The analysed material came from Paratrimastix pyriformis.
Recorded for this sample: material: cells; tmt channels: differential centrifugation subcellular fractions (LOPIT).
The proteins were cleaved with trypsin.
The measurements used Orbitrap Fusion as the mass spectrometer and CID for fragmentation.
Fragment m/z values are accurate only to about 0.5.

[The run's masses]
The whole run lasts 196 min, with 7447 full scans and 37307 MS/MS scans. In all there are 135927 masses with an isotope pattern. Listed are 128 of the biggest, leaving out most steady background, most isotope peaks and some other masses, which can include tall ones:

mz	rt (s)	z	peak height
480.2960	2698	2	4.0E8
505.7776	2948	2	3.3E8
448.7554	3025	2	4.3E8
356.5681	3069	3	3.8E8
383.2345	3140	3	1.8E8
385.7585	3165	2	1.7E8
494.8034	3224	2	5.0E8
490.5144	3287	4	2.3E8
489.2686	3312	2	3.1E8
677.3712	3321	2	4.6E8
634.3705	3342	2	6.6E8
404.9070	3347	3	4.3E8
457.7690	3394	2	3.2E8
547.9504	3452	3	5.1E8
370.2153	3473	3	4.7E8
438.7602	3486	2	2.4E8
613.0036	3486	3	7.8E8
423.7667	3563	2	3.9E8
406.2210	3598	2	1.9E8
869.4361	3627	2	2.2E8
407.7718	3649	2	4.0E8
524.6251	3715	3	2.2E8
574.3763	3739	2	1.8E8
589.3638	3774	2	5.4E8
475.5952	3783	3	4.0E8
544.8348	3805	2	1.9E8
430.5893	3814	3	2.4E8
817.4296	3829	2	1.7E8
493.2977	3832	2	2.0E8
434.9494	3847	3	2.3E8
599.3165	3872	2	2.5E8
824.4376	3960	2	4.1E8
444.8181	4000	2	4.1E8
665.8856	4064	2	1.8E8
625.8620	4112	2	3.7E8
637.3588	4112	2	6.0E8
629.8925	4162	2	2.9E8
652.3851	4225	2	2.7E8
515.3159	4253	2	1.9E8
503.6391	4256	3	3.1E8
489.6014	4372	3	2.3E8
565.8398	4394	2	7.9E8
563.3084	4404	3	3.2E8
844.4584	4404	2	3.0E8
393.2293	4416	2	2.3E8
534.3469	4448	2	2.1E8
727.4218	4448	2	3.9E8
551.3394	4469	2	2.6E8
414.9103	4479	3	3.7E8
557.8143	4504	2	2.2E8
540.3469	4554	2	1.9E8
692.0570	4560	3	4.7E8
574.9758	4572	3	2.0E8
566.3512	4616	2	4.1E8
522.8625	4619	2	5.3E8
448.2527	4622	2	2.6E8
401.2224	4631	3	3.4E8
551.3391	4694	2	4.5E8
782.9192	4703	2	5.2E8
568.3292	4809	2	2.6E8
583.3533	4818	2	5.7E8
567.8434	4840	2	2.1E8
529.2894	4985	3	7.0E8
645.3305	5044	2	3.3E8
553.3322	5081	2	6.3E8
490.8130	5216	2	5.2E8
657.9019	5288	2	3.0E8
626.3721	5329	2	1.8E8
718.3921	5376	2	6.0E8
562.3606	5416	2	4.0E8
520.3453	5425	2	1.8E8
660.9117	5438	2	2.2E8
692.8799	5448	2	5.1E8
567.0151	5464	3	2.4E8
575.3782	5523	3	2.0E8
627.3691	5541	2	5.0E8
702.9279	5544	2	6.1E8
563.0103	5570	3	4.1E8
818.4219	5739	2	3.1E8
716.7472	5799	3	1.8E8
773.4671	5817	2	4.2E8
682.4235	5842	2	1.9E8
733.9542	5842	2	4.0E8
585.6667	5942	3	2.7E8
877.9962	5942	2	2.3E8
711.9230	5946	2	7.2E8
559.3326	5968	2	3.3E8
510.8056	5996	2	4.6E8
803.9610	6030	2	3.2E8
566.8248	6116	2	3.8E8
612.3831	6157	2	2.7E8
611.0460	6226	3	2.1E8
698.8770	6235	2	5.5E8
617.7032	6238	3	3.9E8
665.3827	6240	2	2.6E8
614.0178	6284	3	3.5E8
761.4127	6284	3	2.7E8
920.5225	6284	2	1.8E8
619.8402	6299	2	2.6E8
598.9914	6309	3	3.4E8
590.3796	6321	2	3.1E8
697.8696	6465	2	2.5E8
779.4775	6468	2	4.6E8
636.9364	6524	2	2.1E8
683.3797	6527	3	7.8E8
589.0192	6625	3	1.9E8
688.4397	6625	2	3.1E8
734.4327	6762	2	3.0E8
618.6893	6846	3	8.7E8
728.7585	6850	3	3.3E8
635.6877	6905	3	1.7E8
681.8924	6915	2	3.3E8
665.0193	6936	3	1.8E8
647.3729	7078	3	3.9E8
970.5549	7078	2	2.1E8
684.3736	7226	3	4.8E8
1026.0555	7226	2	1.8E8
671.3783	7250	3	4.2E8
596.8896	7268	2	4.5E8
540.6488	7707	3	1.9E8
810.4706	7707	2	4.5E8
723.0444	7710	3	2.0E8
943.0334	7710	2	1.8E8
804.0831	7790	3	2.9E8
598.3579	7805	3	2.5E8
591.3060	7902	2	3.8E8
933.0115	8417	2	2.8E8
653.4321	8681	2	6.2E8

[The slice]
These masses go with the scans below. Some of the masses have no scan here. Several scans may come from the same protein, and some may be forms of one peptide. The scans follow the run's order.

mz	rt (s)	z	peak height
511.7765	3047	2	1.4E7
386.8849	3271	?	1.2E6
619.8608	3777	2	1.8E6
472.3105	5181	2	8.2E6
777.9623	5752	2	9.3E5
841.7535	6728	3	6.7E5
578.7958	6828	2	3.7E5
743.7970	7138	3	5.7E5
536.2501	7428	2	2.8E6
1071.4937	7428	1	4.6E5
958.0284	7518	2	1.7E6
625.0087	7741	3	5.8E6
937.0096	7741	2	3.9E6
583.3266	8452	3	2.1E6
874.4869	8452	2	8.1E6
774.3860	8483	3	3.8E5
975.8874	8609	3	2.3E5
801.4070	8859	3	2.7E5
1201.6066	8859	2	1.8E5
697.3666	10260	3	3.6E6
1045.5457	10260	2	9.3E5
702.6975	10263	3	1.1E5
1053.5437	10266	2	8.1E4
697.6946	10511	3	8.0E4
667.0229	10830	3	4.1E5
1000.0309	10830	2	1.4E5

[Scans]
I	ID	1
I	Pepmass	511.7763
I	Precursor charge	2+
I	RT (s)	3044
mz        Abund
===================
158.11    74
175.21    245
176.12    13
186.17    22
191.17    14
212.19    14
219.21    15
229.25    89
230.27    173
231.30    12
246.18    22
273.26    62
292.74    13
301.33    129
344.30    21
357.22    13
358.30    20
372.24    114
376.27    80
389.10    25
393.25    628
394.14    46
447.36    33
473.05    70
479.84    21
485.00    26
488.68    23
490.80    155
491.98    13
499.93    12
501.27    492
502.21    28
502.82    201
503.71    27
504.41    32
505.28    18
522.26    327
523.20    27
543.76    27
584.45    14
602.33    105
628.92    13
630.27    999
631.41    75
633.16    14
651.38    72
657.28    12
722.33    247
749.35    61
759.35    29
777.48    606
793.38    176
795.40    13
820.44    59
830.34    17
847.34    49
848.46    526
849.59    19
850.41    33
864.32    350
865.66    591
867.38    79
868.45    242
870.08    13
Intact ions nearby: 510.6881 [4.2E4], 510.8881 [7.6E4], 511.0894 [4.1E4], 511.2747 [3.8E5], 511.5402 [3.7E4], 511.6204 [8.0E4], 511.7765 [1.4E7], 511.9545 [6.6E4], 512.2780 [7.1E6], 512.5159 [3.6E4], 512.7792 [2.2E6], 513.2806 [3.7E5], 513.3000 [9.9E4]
Proposed sequence: [TMT6plex]-AAEEFAR
Estimated confidence: 0.95
Next best: none found
Source protein: Ras-related protein Rab-21 (PAPYR_3603, A0ABQ8UM07)
Annotation: b4 630.27, y3 393.25, b5 777.48, b6 848.46, b3 501.27, y4 522.26, y6 722.33, y1 175.21, precursor-H2O 2+ 502.82, b1 301.33, b2 372.24, a4 602.33, y2-NH3 229.25, y3-NH3 376.27, b4 13C 631.41, y1-NH3 158.11, y5 651.38, a1 273.26, a6 820.44, y3 13C 394.14, y4-H2O 504.41, b5-H2O 759.35, b3 13C 502.21, y4 13C 523.20, y2 246.18, a2 344.30, b6 13C 849.59

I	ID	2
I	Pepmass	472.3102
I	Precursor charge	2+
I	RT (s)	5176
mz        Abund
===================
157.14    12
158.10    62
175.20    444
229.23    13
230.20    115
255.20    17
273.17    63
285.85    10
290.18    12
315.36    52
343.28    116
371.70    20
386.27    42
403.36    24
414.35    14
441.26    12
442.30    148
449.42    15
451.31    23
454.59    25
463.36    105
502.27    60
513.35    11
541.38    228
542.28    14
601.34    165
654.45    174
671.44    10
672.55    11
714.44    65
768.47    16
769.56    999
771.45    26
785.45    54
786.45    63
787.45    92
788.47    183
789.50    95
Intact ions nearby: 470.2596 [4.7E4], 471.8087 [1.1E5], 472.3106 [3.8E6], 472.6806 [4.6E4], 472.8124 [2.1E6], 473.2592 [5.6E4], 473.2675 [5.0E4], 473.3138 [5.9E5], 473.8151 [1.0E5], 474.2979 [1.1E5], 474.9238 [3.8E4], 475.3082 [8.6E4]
Proposed sequence: unassigned

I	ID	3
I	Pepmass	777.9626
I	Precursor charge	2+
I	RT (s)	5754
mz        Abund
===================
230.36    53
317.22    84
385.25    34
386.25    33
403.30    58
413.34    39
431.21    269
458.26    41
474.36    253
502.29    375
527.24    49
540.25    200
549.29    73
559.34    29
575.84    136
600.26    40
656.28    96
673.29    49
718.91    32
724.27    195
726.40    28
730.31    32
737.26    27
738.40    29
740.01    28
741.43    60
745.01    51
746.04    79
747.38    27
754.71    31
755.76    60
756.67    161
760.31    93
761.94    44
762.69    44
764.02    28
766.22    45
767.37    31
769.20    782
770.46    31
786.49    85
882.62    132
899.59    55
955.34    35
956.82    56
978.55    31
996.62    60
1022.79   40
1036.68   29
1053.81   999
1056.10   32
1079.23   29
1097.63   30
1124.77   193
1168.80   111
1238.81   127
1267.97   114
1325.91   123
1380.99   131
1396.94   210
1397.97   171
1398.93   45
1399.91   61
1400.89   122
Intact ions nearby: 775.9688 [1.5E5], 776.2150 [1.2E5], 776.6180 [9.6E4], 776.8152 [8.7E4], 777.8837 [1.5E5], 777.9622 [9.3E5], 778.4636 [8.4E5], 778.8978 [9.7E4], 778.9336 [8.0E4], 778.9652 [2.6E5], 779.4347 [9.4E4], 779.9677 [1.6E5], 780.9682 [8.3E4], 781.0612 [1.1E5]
Proposed sequence: [TMT6plex]-SNAPGILNTAVIR
Estimated confidence: 0.99
Next best: none found
Source protein: 3-beta hydroxysteroid dehydrogenase (PAPYR_2135, A0ABQ8UQW1)
Annotation: y10 1053.81, precursor-H2O 2+ 769.20, b3 502.29, b2 431.21, a3 474.36, y11 1124.77, b7 882.62, b12 1380.99, y12 1238.81, b11 1267.97, b10 1168.80, b5 656.28, y7 786.49, b1 317.22, b8 996.62, a2 403.30, y9 956.82, y8 899.59, y4 458.26, b2-H2O 413.34, b8-H2O 978.55, b9 1097.63, y5 559.34, y10-NH3 1036.68

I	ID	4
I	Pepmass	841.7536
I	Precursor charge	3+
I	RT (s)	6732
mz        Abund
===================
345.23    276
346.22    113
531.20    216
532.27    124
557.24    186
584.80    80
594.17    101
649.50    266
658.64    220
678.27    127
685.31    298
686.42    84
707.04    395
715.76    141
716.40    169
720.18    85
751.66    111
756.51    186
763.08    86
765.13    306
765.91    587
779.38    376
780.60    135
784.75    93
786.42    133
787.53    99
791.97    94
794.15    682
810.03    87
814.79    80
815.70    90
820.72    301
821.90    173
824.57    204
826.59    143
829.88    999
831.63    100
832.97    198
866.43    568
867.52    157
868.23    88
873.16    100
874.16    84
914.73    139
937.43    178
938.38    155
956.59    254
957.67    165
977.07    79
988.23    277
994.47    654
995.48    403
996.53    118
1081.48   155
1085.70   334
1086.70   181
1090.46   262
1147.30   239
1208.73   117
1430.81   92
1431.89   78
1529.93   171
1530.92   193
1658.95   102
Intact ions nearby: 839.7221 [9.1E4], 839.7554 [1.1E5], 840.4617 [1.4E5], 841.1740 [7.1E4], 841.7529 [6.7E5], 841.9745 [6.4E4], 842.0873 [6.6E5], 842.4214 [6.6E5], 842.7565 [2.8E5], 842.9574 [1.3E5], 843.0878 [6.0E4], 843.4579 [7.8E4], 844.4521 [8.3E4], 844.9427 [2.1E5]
Proposed sequence: [TMT6plex]-DVLQTGLETEDVGASTM[Oxidation]GELGR
Estimated confidence: 0.99
Next best: none found
Source protein: Vesicle transport v-snare protein (PAPYR_6499, A0ABQ8UFC2)
Annotation: b14 2+ 829.88, b13 2+ 794.15, y10 994.47, y8 866.43, y10 13C 995.48, b11-H2O 2+ 707.04, y7 779.38, b8 1085.70, b12 2+ 765.13, b14-H2O 2+ 820.72, b4 685.31, b17-H2O 2+ 988.23, y3 or b1 345.23, y21 2+ or b19 2+ 1090.46, b7 956.59, y5 531.20, b12 13C 1530.92, b3 557.24, b12-H2O 2+ 756.51, b8 13C 1086.70, y9 937.43, b12 1529.93, b7 13C 957.67, y8 13C 867.52, b11 2+ 715.76, b5 786.42, y6 678.27, b15 2+ 873.16, b11 1430.81, y14 2+ 720.18, b4 13C 686.42, b11 13C 1431.89

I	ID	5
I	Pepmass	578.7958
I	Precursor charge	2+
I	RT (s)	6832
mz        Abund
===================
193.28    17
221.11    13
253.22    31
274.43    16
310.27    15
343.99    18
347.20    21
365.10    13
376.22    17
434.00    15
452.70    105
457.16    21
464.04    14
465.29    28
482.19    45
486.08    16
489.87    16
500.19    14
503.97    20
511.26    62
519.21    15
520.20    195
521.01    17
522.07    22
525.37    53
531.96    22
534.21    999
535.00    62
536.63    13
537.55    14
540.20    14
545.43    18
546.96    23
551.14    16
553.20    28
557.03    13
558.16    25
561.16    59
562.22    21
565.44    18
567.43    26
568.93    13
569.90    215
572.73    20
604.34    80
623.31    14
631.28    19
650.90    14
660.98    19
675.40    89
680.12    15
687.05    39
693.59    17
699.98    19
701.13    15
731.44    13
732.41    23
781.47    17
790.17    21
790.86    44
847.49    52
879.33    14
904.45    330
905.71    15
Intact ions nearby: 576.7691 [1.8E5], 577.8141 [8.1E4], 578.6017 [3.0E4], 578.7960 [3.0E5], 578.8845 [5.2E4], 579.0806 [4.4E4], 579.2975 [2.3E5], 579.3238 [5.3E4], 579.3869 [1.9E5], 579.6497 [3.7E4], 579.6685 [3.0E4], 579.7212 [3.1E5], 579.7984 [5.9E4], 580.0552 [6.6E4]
Proposed sequence: no peptide assigned

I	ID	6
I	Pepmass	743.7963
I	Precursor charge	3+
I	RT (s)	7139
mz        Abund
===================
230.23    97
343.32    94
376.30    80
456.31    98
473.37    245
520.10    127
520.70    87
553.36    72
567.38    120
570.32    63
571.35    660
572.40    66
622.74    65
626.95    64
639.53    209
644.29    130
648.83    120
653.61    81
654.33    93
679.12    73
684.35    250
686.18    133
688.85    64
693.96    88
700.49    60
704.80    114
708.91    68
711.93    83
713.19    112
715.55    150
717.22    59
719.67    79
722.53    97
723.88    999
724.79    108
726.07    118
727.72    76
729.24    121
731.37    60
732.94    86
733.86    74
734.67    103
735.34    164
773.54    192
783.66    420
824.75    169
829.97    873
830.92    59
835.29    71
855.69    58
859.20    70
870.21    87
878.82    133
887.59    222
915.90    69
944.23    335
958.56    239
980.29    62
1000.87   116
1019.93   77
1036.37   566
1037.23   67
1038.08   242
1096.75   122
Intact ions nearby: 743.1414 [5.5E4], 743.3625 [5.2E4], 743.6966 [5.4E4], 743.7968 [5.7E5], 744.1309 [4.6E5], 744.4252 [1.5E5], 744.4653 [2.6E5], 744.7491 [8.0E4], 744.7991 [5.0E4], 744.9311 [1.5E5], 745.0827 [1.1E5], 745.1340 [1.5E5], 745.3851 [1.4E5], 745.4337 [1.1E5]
Proposed sequence: [TMT6plex]-LLDLVPPRPGVVPSSPK[TMT6plex]
Estimated confidence: 0.99
Next best: none found
Source protein: 3-beta hydroxysteroid dehydrogenase (PAPYR_2135, A0ABQ8UQW1)
Annotation: y12 2+ 723.88, y14 2+ 829.97, b3 571.35, b5 783.66, y16 2+ 944.23, b4 684.35, y2 473.37, y15 2+ 887.59, y13 2+ 773.54, b10 2+ 644.29, y9 1096.75, b8 2+ 567.38, b12-H2O 2+ 734.67, b2 or y2-NH3 456.31, b1 343.32, b11 2+ 693.96, b15-H2O 2+ 870.21, y1 376.30, b3-H2O 553.36, b3 13C 572.40, y10 2+ 626.95

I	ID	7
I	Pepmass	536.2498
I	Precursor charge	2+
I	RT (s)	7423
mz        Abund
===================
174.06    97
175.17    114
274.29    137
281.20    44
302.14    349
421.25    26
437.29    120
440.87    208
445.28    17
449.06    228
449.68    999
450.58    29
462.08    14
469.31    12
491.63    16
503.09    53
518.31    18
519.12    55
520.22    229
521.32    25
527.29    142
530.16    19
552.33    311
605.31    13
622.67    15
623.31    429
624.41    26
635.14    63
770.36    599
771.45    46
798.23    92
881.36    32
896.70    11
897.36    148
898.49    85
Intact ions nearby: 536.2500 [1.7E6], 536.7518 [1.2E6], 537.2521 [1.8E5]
Proposed sequence: [Acetyl]-MQFADYVR
Estimated confidence: 0.99
Next best: none found
Source protein: Vesicle transport v-snare protein (PAPYR_6499, A0ABQ8UFC2)
Annotation: y7 2+ 449.68, y6 770.36, y5 623.31, b2 302.14, y4 552.33, b4 520.22, b3 449.06, y7-H2O 2+ 440.87, b7 897.36, precursor-H2O 2+ 527.29, y2 274.29, y3 437.29, y1 175.17, b1 174.06, b6 798.23, y7 898.49, b5 635.14, b4-NH3 503.09, y6 13C 771.45, y7-NH3 881.36, a3 421.25, y5 13C 624.41, b4 13C 521.32, y5-H2O 605.31

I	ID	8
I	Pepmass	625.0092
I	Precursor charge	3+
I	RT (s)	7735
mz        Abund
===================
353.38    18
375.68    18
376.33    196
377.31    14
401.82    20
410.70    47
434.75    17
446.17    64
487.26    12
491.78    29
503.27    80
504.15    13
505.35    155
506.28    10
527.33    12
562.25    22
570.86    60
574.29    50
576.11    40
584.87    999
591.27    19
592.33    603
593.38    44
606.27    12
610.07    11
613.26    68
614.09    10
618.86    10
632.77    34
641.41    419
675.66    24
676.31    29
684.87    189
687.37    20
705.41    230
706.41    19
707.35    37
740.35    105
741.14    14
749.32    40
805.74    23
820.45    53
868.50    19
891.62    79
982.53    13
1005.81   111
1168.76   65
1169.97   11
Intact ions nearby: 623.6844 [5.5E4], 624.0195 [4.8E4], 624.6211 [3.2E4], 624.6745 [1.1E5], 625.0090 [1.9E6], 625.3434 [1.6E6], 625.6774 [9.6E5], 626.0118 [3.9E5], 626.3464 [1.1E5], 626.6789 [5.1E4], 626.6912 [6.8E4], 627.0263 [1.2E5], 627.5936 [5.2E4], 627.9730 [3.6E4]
Proposed sequence: [TMT6plex]-DFNTLANYISEK[TMT6plex]
Estimated confidence: 0.99
Next best: none found
Source protein: Vesicle transport v-snare protein (PAPYR_6499, A0ABQ8UFC2)
Annotation: b8 2+ 584.87, y3 592.33, b9 2+ 641.41, y4 705.41, y1 376.33, b10 2+ 684.87, y2 505.35, b11-H2O 2+ 740.35, b7 2+ 503.27, b6 891.62, b6 2+ 446.17, b5 820.45, y3-H2O 574.29, b5 2+ 410.70, y3 13C 593.38, b11 2+ 749.32, b4 707.35, y6 2+ 491.78, y4-H2O 687.37, y4 13C 706.41, y1 13C 377.31, y6 982.53, y2 13C 506.28

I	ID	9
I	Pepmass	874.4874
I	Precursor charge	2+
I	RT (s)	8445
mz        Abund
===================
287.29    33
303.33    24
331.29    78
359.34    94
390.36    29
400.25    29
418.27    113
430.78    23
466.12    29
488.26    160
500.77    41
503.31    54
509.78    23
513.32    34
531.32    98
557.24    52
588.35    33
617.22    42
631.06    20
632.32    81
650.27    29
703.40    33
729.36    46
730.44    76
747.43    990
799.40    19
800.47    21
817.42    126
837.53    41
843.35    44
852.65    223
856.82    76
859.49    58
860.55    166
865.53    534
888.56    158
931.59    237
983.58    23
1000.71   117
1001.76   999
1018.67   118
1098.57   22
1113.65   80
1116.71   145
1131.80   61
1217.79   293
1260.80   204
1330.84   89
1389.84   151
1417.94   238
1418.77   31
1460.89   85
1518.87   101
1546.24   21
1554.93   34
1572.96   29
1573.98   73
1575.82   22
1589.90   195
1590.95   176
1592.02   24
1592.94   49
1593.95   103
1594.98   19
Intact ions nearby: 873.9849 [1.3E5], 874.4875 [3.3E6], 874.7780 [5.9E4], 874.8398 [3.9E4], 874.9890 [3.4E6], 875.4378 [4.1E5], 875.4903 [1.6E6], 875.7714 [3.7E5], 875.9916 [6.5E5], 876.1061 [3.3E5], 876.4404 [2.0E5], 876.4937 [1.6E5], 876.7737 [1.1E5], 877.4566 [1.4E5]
Proposed sequence: [TMT6plex]-TSLTDLASLEEALR
Estimated confidence: 0.99
Next best: none found
Source protein: 3-beta hydroxysteroid dehydrogenase (PAPYR_2135, A0ABQ8UQW1)
Annotation: y9 1001.76, b5 747.43, precursor-H2O 2+ 865.53, y11 1217.79, y13 1417.94, b7 931.59, b10 1260.80, b6 860.55, y4 488.26, y8 888.56, b11 1389.84, y10 1116.71, y7 817.42, b8 1018.67, b8-H2O 1000.71, b2 418.27, b3 531.32, y3 359.34, y12 1330.84, b12 1460.89, b4 632.32, b9-H2O 1113.65, b1 331.29, b13 1573.98, b9 1131.80, a3 503.31, b5-H2O 729.36, b3-H2O 513.32, y13 13C 1418.77, a2 390.36, b2-H2O 400.25, a1 303.33, y9-H2O 983.58, y7-NH3 800.47, y7-H2O 799.40

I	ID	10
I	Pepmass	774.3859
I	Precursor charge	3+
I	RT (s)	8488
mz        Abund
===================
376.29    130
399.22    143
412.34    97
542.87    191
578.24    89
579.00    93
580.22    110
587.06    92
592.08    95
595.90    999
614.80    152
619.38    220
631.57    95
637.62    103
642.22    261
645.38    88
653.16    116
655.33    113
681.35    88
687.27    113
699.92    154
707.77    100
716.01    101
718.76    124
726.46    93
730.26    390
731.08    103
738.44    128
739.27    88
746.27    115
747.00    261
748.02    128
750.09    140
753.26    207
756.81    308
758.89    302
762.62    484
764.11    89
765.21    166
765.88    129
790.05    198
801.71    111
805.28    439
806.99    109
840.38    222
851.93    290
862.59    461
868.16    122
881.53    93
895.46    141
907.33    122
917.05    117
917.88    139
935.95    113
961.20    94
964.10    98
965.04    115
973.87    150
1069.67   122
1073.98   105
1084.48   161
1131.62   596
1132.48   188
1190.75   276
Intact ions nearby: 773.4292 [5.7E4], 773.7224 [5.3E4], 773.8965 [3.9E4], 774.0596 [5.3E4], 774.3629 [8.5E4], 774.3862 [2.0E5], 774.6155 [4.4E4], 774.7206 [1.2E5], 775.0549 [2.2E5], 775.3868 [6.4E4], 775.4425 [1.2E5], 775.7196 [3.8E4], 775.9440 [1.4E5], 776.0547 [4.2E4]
Proposed sequence: [TMT6plex]-PLAMYGPGDPWQC[Carbamidomethyl]PSFIR
Estimated confidence: 0.90
Next best: none found
Source protein: 3-beta hydroxysteroid dehydrogenase (PAPYR_2135, A0ABQ8UQW1)
Annotation: y9 2+ 595.90, b9 1131.62, b6 862.59, b5 805.28, y12 2+ 730.26, y13 2+ 758.89, b13 2+ 851.93, y9 1190.75, y14 2+ 840.38, y5 619.38, b9 13C 1132.48, b10 2+ 614.80, y7 907.33, b17 2+ 1073.98, a2 412.34

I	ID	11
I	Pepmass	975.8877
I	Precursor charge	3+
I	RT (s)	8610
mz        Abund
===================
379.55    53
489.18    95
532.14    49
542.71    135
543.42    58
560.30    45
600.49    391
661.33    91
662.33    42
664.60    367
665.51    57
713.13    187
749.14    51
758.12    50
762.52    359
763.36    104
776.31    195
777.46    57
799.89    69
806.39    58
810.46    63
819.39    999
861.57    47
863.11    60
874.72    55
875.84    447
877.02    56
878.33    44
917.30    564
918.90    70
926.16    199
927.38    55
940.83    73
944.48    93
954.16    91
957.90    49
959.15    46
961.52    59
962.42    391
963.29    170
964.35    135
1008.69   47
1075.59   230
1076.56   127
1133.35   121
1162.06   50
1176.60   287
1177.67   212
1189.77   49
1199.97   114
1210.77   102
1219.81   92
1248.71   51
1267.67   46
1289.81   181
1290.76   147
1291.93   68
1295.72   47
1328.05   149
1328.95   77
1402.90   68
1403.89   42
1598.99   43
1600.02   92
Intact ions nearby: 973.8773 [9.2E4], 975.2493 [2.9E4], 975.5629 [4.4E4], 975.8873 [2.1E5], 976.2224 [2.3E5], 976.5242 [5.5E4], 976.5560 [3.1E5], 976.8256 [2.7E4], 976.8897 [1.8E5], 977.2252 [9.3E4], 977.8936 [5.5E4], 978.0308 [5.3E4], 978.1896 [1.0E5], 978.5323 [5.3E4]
Proposed sequence: [TMT6plex]-K[TMT6plex]AVVIDDQPVLLTLWDTAGQER
Estimated confidence: 0.99
Next best: none found
Source protein: Ras-related protein Rab-21 (PAPYR_3603, A0ABQ8UM07)
Annotation: b11 2+ 819.39, b13-H2O 2+ 917.30, b12 2+ 875.84, y8 962.42, b7 2+ 600.49, b8 2+ 664.60, b10 2+ 762.52, y10 1176.60, y9 1075.59, y10 13C 1177.67, b13 2+ 926.16, y7 776.31, b9 2+ 713.13, y11 1289.81, y8 13C 963.29, b8 1328.05, y11 13C 1290.76, y9 13C 1076.56, b16 2+ 1133.35, b7 1199.97, y4 489.18, y8-H2O 944.48, y6 661.33, b8 13C 1328.95, y14 2+ 799.89, y12 1402.90, y7 13C 777.46, b3 2+ 379.55, y5 560.30, y14 1598.99, y6 13C 662.33, y12 13C 1403.89

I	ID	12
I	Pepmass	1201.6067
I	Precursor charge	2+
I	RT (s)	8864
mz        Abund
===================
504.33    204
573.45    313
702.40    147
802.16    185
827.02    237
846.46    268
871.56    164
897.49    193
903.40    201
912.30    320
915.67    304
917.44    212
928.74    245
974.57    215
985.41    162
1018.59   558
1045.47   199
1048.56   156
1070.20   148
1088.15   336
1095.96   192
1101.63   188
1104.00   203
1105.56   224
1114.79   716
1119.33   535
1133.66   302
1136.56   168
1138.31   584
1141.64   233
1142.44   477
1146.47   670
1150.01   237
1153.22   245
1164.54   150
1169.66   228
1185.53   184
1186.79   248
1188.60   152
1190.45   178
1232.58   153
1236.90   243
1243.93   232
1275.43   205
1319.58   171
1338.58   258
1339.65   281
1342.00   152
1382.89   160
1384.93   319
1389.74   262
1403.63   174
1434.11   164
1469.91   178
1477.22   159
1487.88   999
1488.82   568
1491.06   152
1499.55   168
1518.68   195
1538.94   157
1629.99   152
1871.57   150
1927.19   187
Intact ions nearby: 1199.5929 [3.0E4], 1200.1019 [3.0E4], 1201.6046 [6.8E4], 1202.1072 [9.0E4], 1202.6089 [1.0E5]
Proposed sequence: [TMT6plex]-DIDQTIPAWDTAPLC[Carbamidomethyl]LGMR
Estimated confidence: 0.99
Next best: none found
Source protein: 3-beta hydroxysteroid dehydrogenase (PAPYR_2135, A0ABQ8UQW1)
Annotation: y13 1487.88, y13 13C 1488.82, y9 1018.59, b10 1384.93, b3 573.45, b6 915.67, y10 1133.66, y7 846.46, b12-H2O 1538.94

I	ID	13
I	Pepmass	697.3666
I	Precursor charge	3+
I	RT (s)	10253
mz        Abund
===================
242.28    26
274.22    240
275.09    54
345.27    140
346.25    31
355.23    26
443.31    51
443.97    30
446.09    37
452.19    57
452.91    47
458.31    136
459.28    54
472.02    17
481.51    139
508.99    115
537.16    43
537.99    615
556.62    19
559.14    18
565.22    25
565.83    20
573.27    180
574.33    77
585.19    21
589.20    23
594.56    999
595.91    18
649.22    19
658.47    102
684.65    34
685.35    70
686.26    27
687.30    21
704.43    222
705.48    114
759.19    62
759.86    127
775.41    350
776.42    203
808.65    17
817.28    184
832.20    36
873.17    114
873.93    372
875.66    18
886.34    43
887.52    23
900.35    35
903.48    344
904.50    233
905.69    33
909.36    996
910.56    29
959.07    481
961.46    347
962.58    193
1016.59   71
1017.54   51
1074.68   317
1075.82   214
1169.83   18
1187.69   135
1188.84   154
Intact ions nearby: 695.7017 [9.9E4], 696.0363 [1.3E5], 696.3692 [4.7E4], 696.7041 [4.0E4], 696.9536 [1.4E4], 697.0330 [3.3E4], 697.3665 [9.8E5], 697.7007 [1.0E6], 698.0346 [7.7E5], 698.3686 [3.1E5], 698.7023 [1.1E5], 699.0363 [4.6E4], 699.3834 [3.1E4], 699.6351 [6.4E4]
Proposed sequence: [TMT6plex]-MLDDAGELIQAMDLAVR
Estimated confidence: 0.99
Next best: none found
Source protein: Vesicle transport v-snare protein (PAPYR_6499, A0ABQ8UFC2)
Annotation: b9 2+ 594.56, b15 2+ 909.36, b8 2+ 537.99, b14 2+ 873.93, y7 or b5 775.41, b7 961.46, y8 903.48, b8 1074.68, y2 274.22, y8 13C 904.50, y6 704.43, b8 13C 1075.82, b7 13C 962.58, b13 2+ 817.28, y5 573.27, y3 345.27, b7 2+ 481.51, y4 458.31, b9 1187.69, b12 2+ 759.86, y9 2+ 508.99, y6 13C 705.48, y12 2+ or b10 2+ 658.47, y5 13C 574.33, y9 1016.59, y8 2+ 452.19, y4 13C 459.28, y8-H2O 2+ 443.31, y9 13C 1017.54, b3 589.20

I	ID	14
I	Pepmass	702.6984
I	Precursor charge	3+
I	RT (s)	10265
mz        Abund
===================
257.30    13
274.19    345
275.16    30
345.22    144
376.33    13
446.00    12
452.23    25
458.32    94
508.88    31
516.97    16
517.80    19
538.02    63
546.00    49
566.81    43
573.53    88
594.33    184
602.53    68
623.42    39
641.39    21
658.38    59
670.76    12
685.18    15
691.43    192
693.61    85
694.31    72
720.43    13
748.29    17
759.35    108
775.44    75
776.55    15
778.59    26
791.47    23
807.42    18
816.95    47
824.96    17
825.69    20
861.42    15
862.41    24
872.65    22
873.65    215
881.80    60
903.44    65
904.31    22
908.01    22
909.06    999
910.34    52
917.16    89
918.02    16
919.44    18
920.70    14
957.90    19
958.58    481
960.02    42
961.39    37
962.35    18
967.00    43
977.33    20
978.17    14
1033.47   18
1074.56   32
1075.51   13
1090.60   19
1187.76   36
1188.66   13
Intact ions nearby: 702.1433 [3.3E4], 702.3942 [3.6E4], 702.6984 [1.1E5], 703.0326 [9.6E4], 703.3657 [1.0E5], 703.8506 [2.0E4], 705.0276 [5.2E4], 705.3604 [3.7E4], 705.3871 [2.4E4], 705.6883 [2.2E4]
Relative to scan 13, this peptide measures about 16.00 Da heavier. The peaks in common include that scan's b7, b8, b8 2+, b9, b9 2+, y2, y3 and y4. Shifted by that mass, divided by the ion's charge: scan 13's b15 2+ to 917.16, y8 to 919.44.
Proposed sequence: [TMT6plex]-MLDDAGELIQAM[Oxidation]DLAVR
Estimated confidence: 0.95
Next best: none found
Source protein: Vesicle transport v-snare protein (PAPYR_6499, A0ABQ8UFC2)
Annotation: y2 274.19, y16 2+ 873.65, b9 2+ 594.33, y3 345.22, y14 2+ 759.35, y4 458.32, b15 2+ 917.16, y10 2+ 573.53, y13-NH3 2+ or b11 2+ 693.61, b5 775.44, b8 2+ 538.02, b10 2+ 658.38, y15 2+ 816.95, b7 961.39, b9 1187.76, b8 1074.56, y7 791.47, b15-H2O 2+ 908.01, b7 13C 962.35, y8 919.44, b5 13C 776.55, b8 13C 1075.51, b9 13C 1188.66

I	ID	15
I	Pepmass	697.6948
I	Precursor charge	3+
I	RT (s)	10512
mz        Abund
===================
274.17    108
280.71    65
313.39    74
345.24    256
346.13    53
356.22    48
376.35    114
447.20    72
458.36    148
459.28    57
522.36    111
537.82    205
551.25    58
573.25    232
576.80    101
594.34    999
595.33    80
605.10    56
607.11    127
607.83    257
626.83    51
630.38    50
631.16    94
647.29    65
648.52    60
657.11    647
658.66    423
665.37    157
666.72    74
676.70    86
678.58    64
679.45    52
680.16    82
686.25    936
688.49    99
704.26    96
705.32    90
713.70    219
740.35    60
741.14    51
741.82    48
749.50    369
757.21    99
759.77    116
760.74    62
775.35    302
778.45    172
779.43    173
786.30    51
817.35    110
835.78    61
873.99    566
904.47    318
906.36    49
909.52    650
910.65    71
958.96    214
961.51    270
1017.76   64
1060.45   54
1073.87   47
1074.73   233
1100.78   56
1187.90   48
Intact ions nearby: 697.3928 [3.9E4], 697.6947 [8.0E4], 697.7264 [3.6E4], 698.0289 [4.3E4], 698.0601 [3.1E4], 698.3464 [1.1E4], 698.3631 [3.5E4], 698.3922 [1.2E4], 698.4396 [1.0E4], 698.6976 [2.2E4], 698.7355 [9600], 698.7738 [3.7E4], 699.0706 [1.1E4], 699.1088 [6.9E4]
Compared with scan 13, this peptide measures about 0.98 Da heavier. The peaks in common include that scan's b12 2+, b13 2+, b14 2+, b15 2+, y2, y3, y4 and y5.
Proposed sequence: [TMT6plex]-MLDDAGELIQ[Deamidated]AMDLAVR
Estimated confidence: 0.95
Next best: none found
Source protein: Vesicle transport v-snare protein (PAPYR_6499, A0ABQ8UFC2)
Annotation: b9 2+ 594.34, b15 2+ 909.52, b14 2+ 873.99, y12 2+ or b10 2+ 658.66, y8 904.47, b5 or y7 775.35, b7 961.51, y3 345.24, y5 573.25, b16 2+ 958.96, b8 2+ 537.82, y4 458.36, b12 2+ 759.77, b13 2+ 817.35, y2 274.17, y6 or b4 704.26, y4 13C 459.28, y11 2+ 630.38

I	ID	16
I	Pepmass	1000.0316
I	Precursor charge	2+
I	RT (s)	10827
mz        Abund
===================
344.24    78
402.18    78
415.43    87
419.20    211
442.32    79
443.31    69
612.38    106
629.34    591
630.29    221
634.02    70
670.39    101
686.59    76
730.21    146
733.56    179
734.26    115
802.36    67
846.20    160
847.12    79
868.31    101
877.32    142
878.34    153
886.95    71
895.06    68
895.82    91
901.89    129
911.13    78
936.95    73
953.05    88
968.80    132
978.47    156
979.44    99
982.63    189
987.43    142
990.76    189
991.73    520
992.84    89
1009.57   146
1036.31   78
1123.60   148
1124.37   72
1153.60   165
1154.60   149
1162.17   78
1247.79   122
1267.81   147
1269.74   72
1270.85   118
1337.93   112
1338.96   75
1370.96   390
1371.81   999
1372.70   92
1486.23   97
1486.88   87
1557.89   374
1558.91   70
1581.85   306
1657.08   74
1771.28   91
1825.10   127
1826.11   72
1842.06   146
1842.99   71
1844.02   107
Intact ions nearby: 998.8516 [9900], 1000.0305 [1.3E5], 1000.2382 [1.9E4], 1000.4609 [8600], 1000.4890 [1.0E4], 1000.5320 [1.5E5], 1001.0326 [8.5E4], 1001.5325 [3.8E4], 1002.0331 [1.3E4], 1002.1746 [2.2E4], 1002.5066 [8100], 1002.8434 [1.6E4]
Proposed sequence: [TMT6plex]-NVADTFLYLAQDMLR
Estimated confidence: 0.99
Next best: none found
Source protein: Ras-related protein Rab-21 (PAPYR_3603, A0ABQ8UM07)
Annotation: b4 629.34, y11 1370.96, b4 13C 630.29, y3 419.20, y6 733.56, b8 1153.60, y7 846.20, b8 13C 1154.60, b5 730.21, y8 1009.57, b6 877.32, b14 1825.10, b10 1337.93, b4-NH3 612.38, y7 13C 847.12, b1 344.24, y3-NH3 402.18, b10 13C 1338.96, y10 1269.74, b14 13C 1826.11

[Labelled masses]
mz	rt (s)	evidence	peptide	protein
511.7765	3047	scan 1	[TMT6plex]-AAEEFAR	Ras-related protein Rab-21 (A0ABQ8UM07)
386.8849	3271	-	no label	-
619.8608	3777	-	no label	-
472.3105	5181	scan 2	no label	-
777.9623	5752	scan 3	[TMT6plex]-SNAPGILNTAVIR	3-beta hydroxysteroid dehydrogenase (A0ABQ8UQW1)
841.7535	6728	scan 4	[TMT6plex]-DVLQTGLETEDVGASTM[Oxidation]GELGR	Vesicle transport v-snare protein (A0ABQ8UFC2)
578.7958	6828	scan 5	no label	-
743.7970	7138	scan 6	[TMT6plex]-LLDLVPPRPGVVPSSPK[TMT6plex]	3-beta hydroxysteroid dehydrogenase (A0ABQ8UQW1)
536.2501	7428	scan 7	[Acetyl]-MQFADYVR	Vesicle transport v-snare protein (A0ABQ8UFC2)
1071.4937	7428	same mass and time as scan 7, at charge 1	[Acetyl]-MQFADYVR	Vesicle transport v-snare protein (A0ABQ8UFC2)
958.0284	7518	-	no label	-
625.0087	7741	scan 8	[TMT6plex]-DFNTLANYISEK[TMT6plex]	Vesicle transport v-snare protein (A0ABQ8UFC2)
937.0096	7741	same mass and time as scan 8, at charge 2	[TMT6plex]-DFNTLANYISEK[TMT6plex]	Vesicle transport v-snare protein (A0ABQ8UFC2)
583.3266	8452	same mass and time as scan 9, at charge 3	[TMT6plex]-TSLTDLASLEEALR	3-beta hydroxysteroid dehydrogenase (A0ABQ8UQW1)
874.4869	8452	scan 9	[TMT6plex]-TSLTDLASLEEALR	3-beta hydroxysteroid dehydrogenase (A0ABQ8UQW1)
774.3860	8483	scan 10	[TMT6plex]-PLAMYGPGDPWQC[Carbamidomethyl]PSFIR	3-beta hydroxysteroid dehydrogenase (A0ABQ8UQW1)
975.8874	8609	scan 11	[TMT6plex]-K[TMT6plex]AVVIDDQPVLLTLWDTAGQER	Ras-related protein Rab-21 (A0ABQ8UM07)
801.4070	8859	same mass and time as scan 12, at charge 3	[TMT6plex]-DIDQTIPAWDTAPLC[Carbamidomethyl]LGMR	3-beta hydroxysteroid dehydrogenase (A0ABQ8UQW1)
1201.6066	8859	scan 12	[TMT6plex]-DIDQTIPAWDTAPLC[Carbamidomethyl]LGMR	3-beta hydroxysteroid dehydrogenase (A0ABQ8UQW1)
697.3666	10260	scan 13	[TMT6plex]-MLDDAGELIQAMDLAVR	Vesicle transport v-snare protein (A0ABQ8UFC2)
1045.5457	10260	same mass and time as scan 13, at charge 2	[TMT6plex]-MLDDAGELIQAMDLAVR	Vesicle transport v-snare protein (A0ABQ8UFC2)
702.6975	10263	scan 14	[TMT6plex]-MLDDAGELIQAM[Oxidation]DLAVR	Vesicle transport v-snare protein (A0ABQ8UFC2)
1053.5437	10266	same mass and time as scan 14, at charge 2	[TMT6plex]-MLDDAGELIQAM[Oxidation]DLAVR	Vesicle transport v-snare protein (A0ABQ8UFC2)
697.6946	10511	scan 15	[TMT6plex]-MLDDAGELIQ[Deamidated]AMDLAVR	Vesicle transport v-snare protein (A0ABQ8UFC2)
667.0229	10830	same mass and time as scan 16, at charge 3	[TMT6plex]-NVADTFLYLAQDMLR	Ras-related protein Rab-21 (A0ABQ8UM07)
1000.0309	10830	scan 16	[TMT6plex]-NVADTFLYLAQDMLR	Ras-related protein Rab-21 (A0ABQ8UM07)

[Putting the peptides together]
- Scans 1, 11 and 16: 3 peptides of Ras-related protein Rab-21 (PAPYR_3603, A0ABQ8UM07). These scans cover residues 43-64, 130-136 and 152-166 of its 200 residues.
- Scans 3, 6, 9, 10 and 12: 5 peptides of 3-beta hydroxysteroid dehydrogenase (PAPYR_2135, A0ABQ8UQW1). These scans cover residues 34-50, 56-69, 162-192 and 276-294 of its 483 residues.
- Scans 4, 7, 8, 13, 14 and 15: 4 peptides of Vesicle transport v-snare protein (PAPYR_6499, A0ABQ8UFC2). These scans cover residues 1-20, 42-58 and 140-161 of its 263 residues.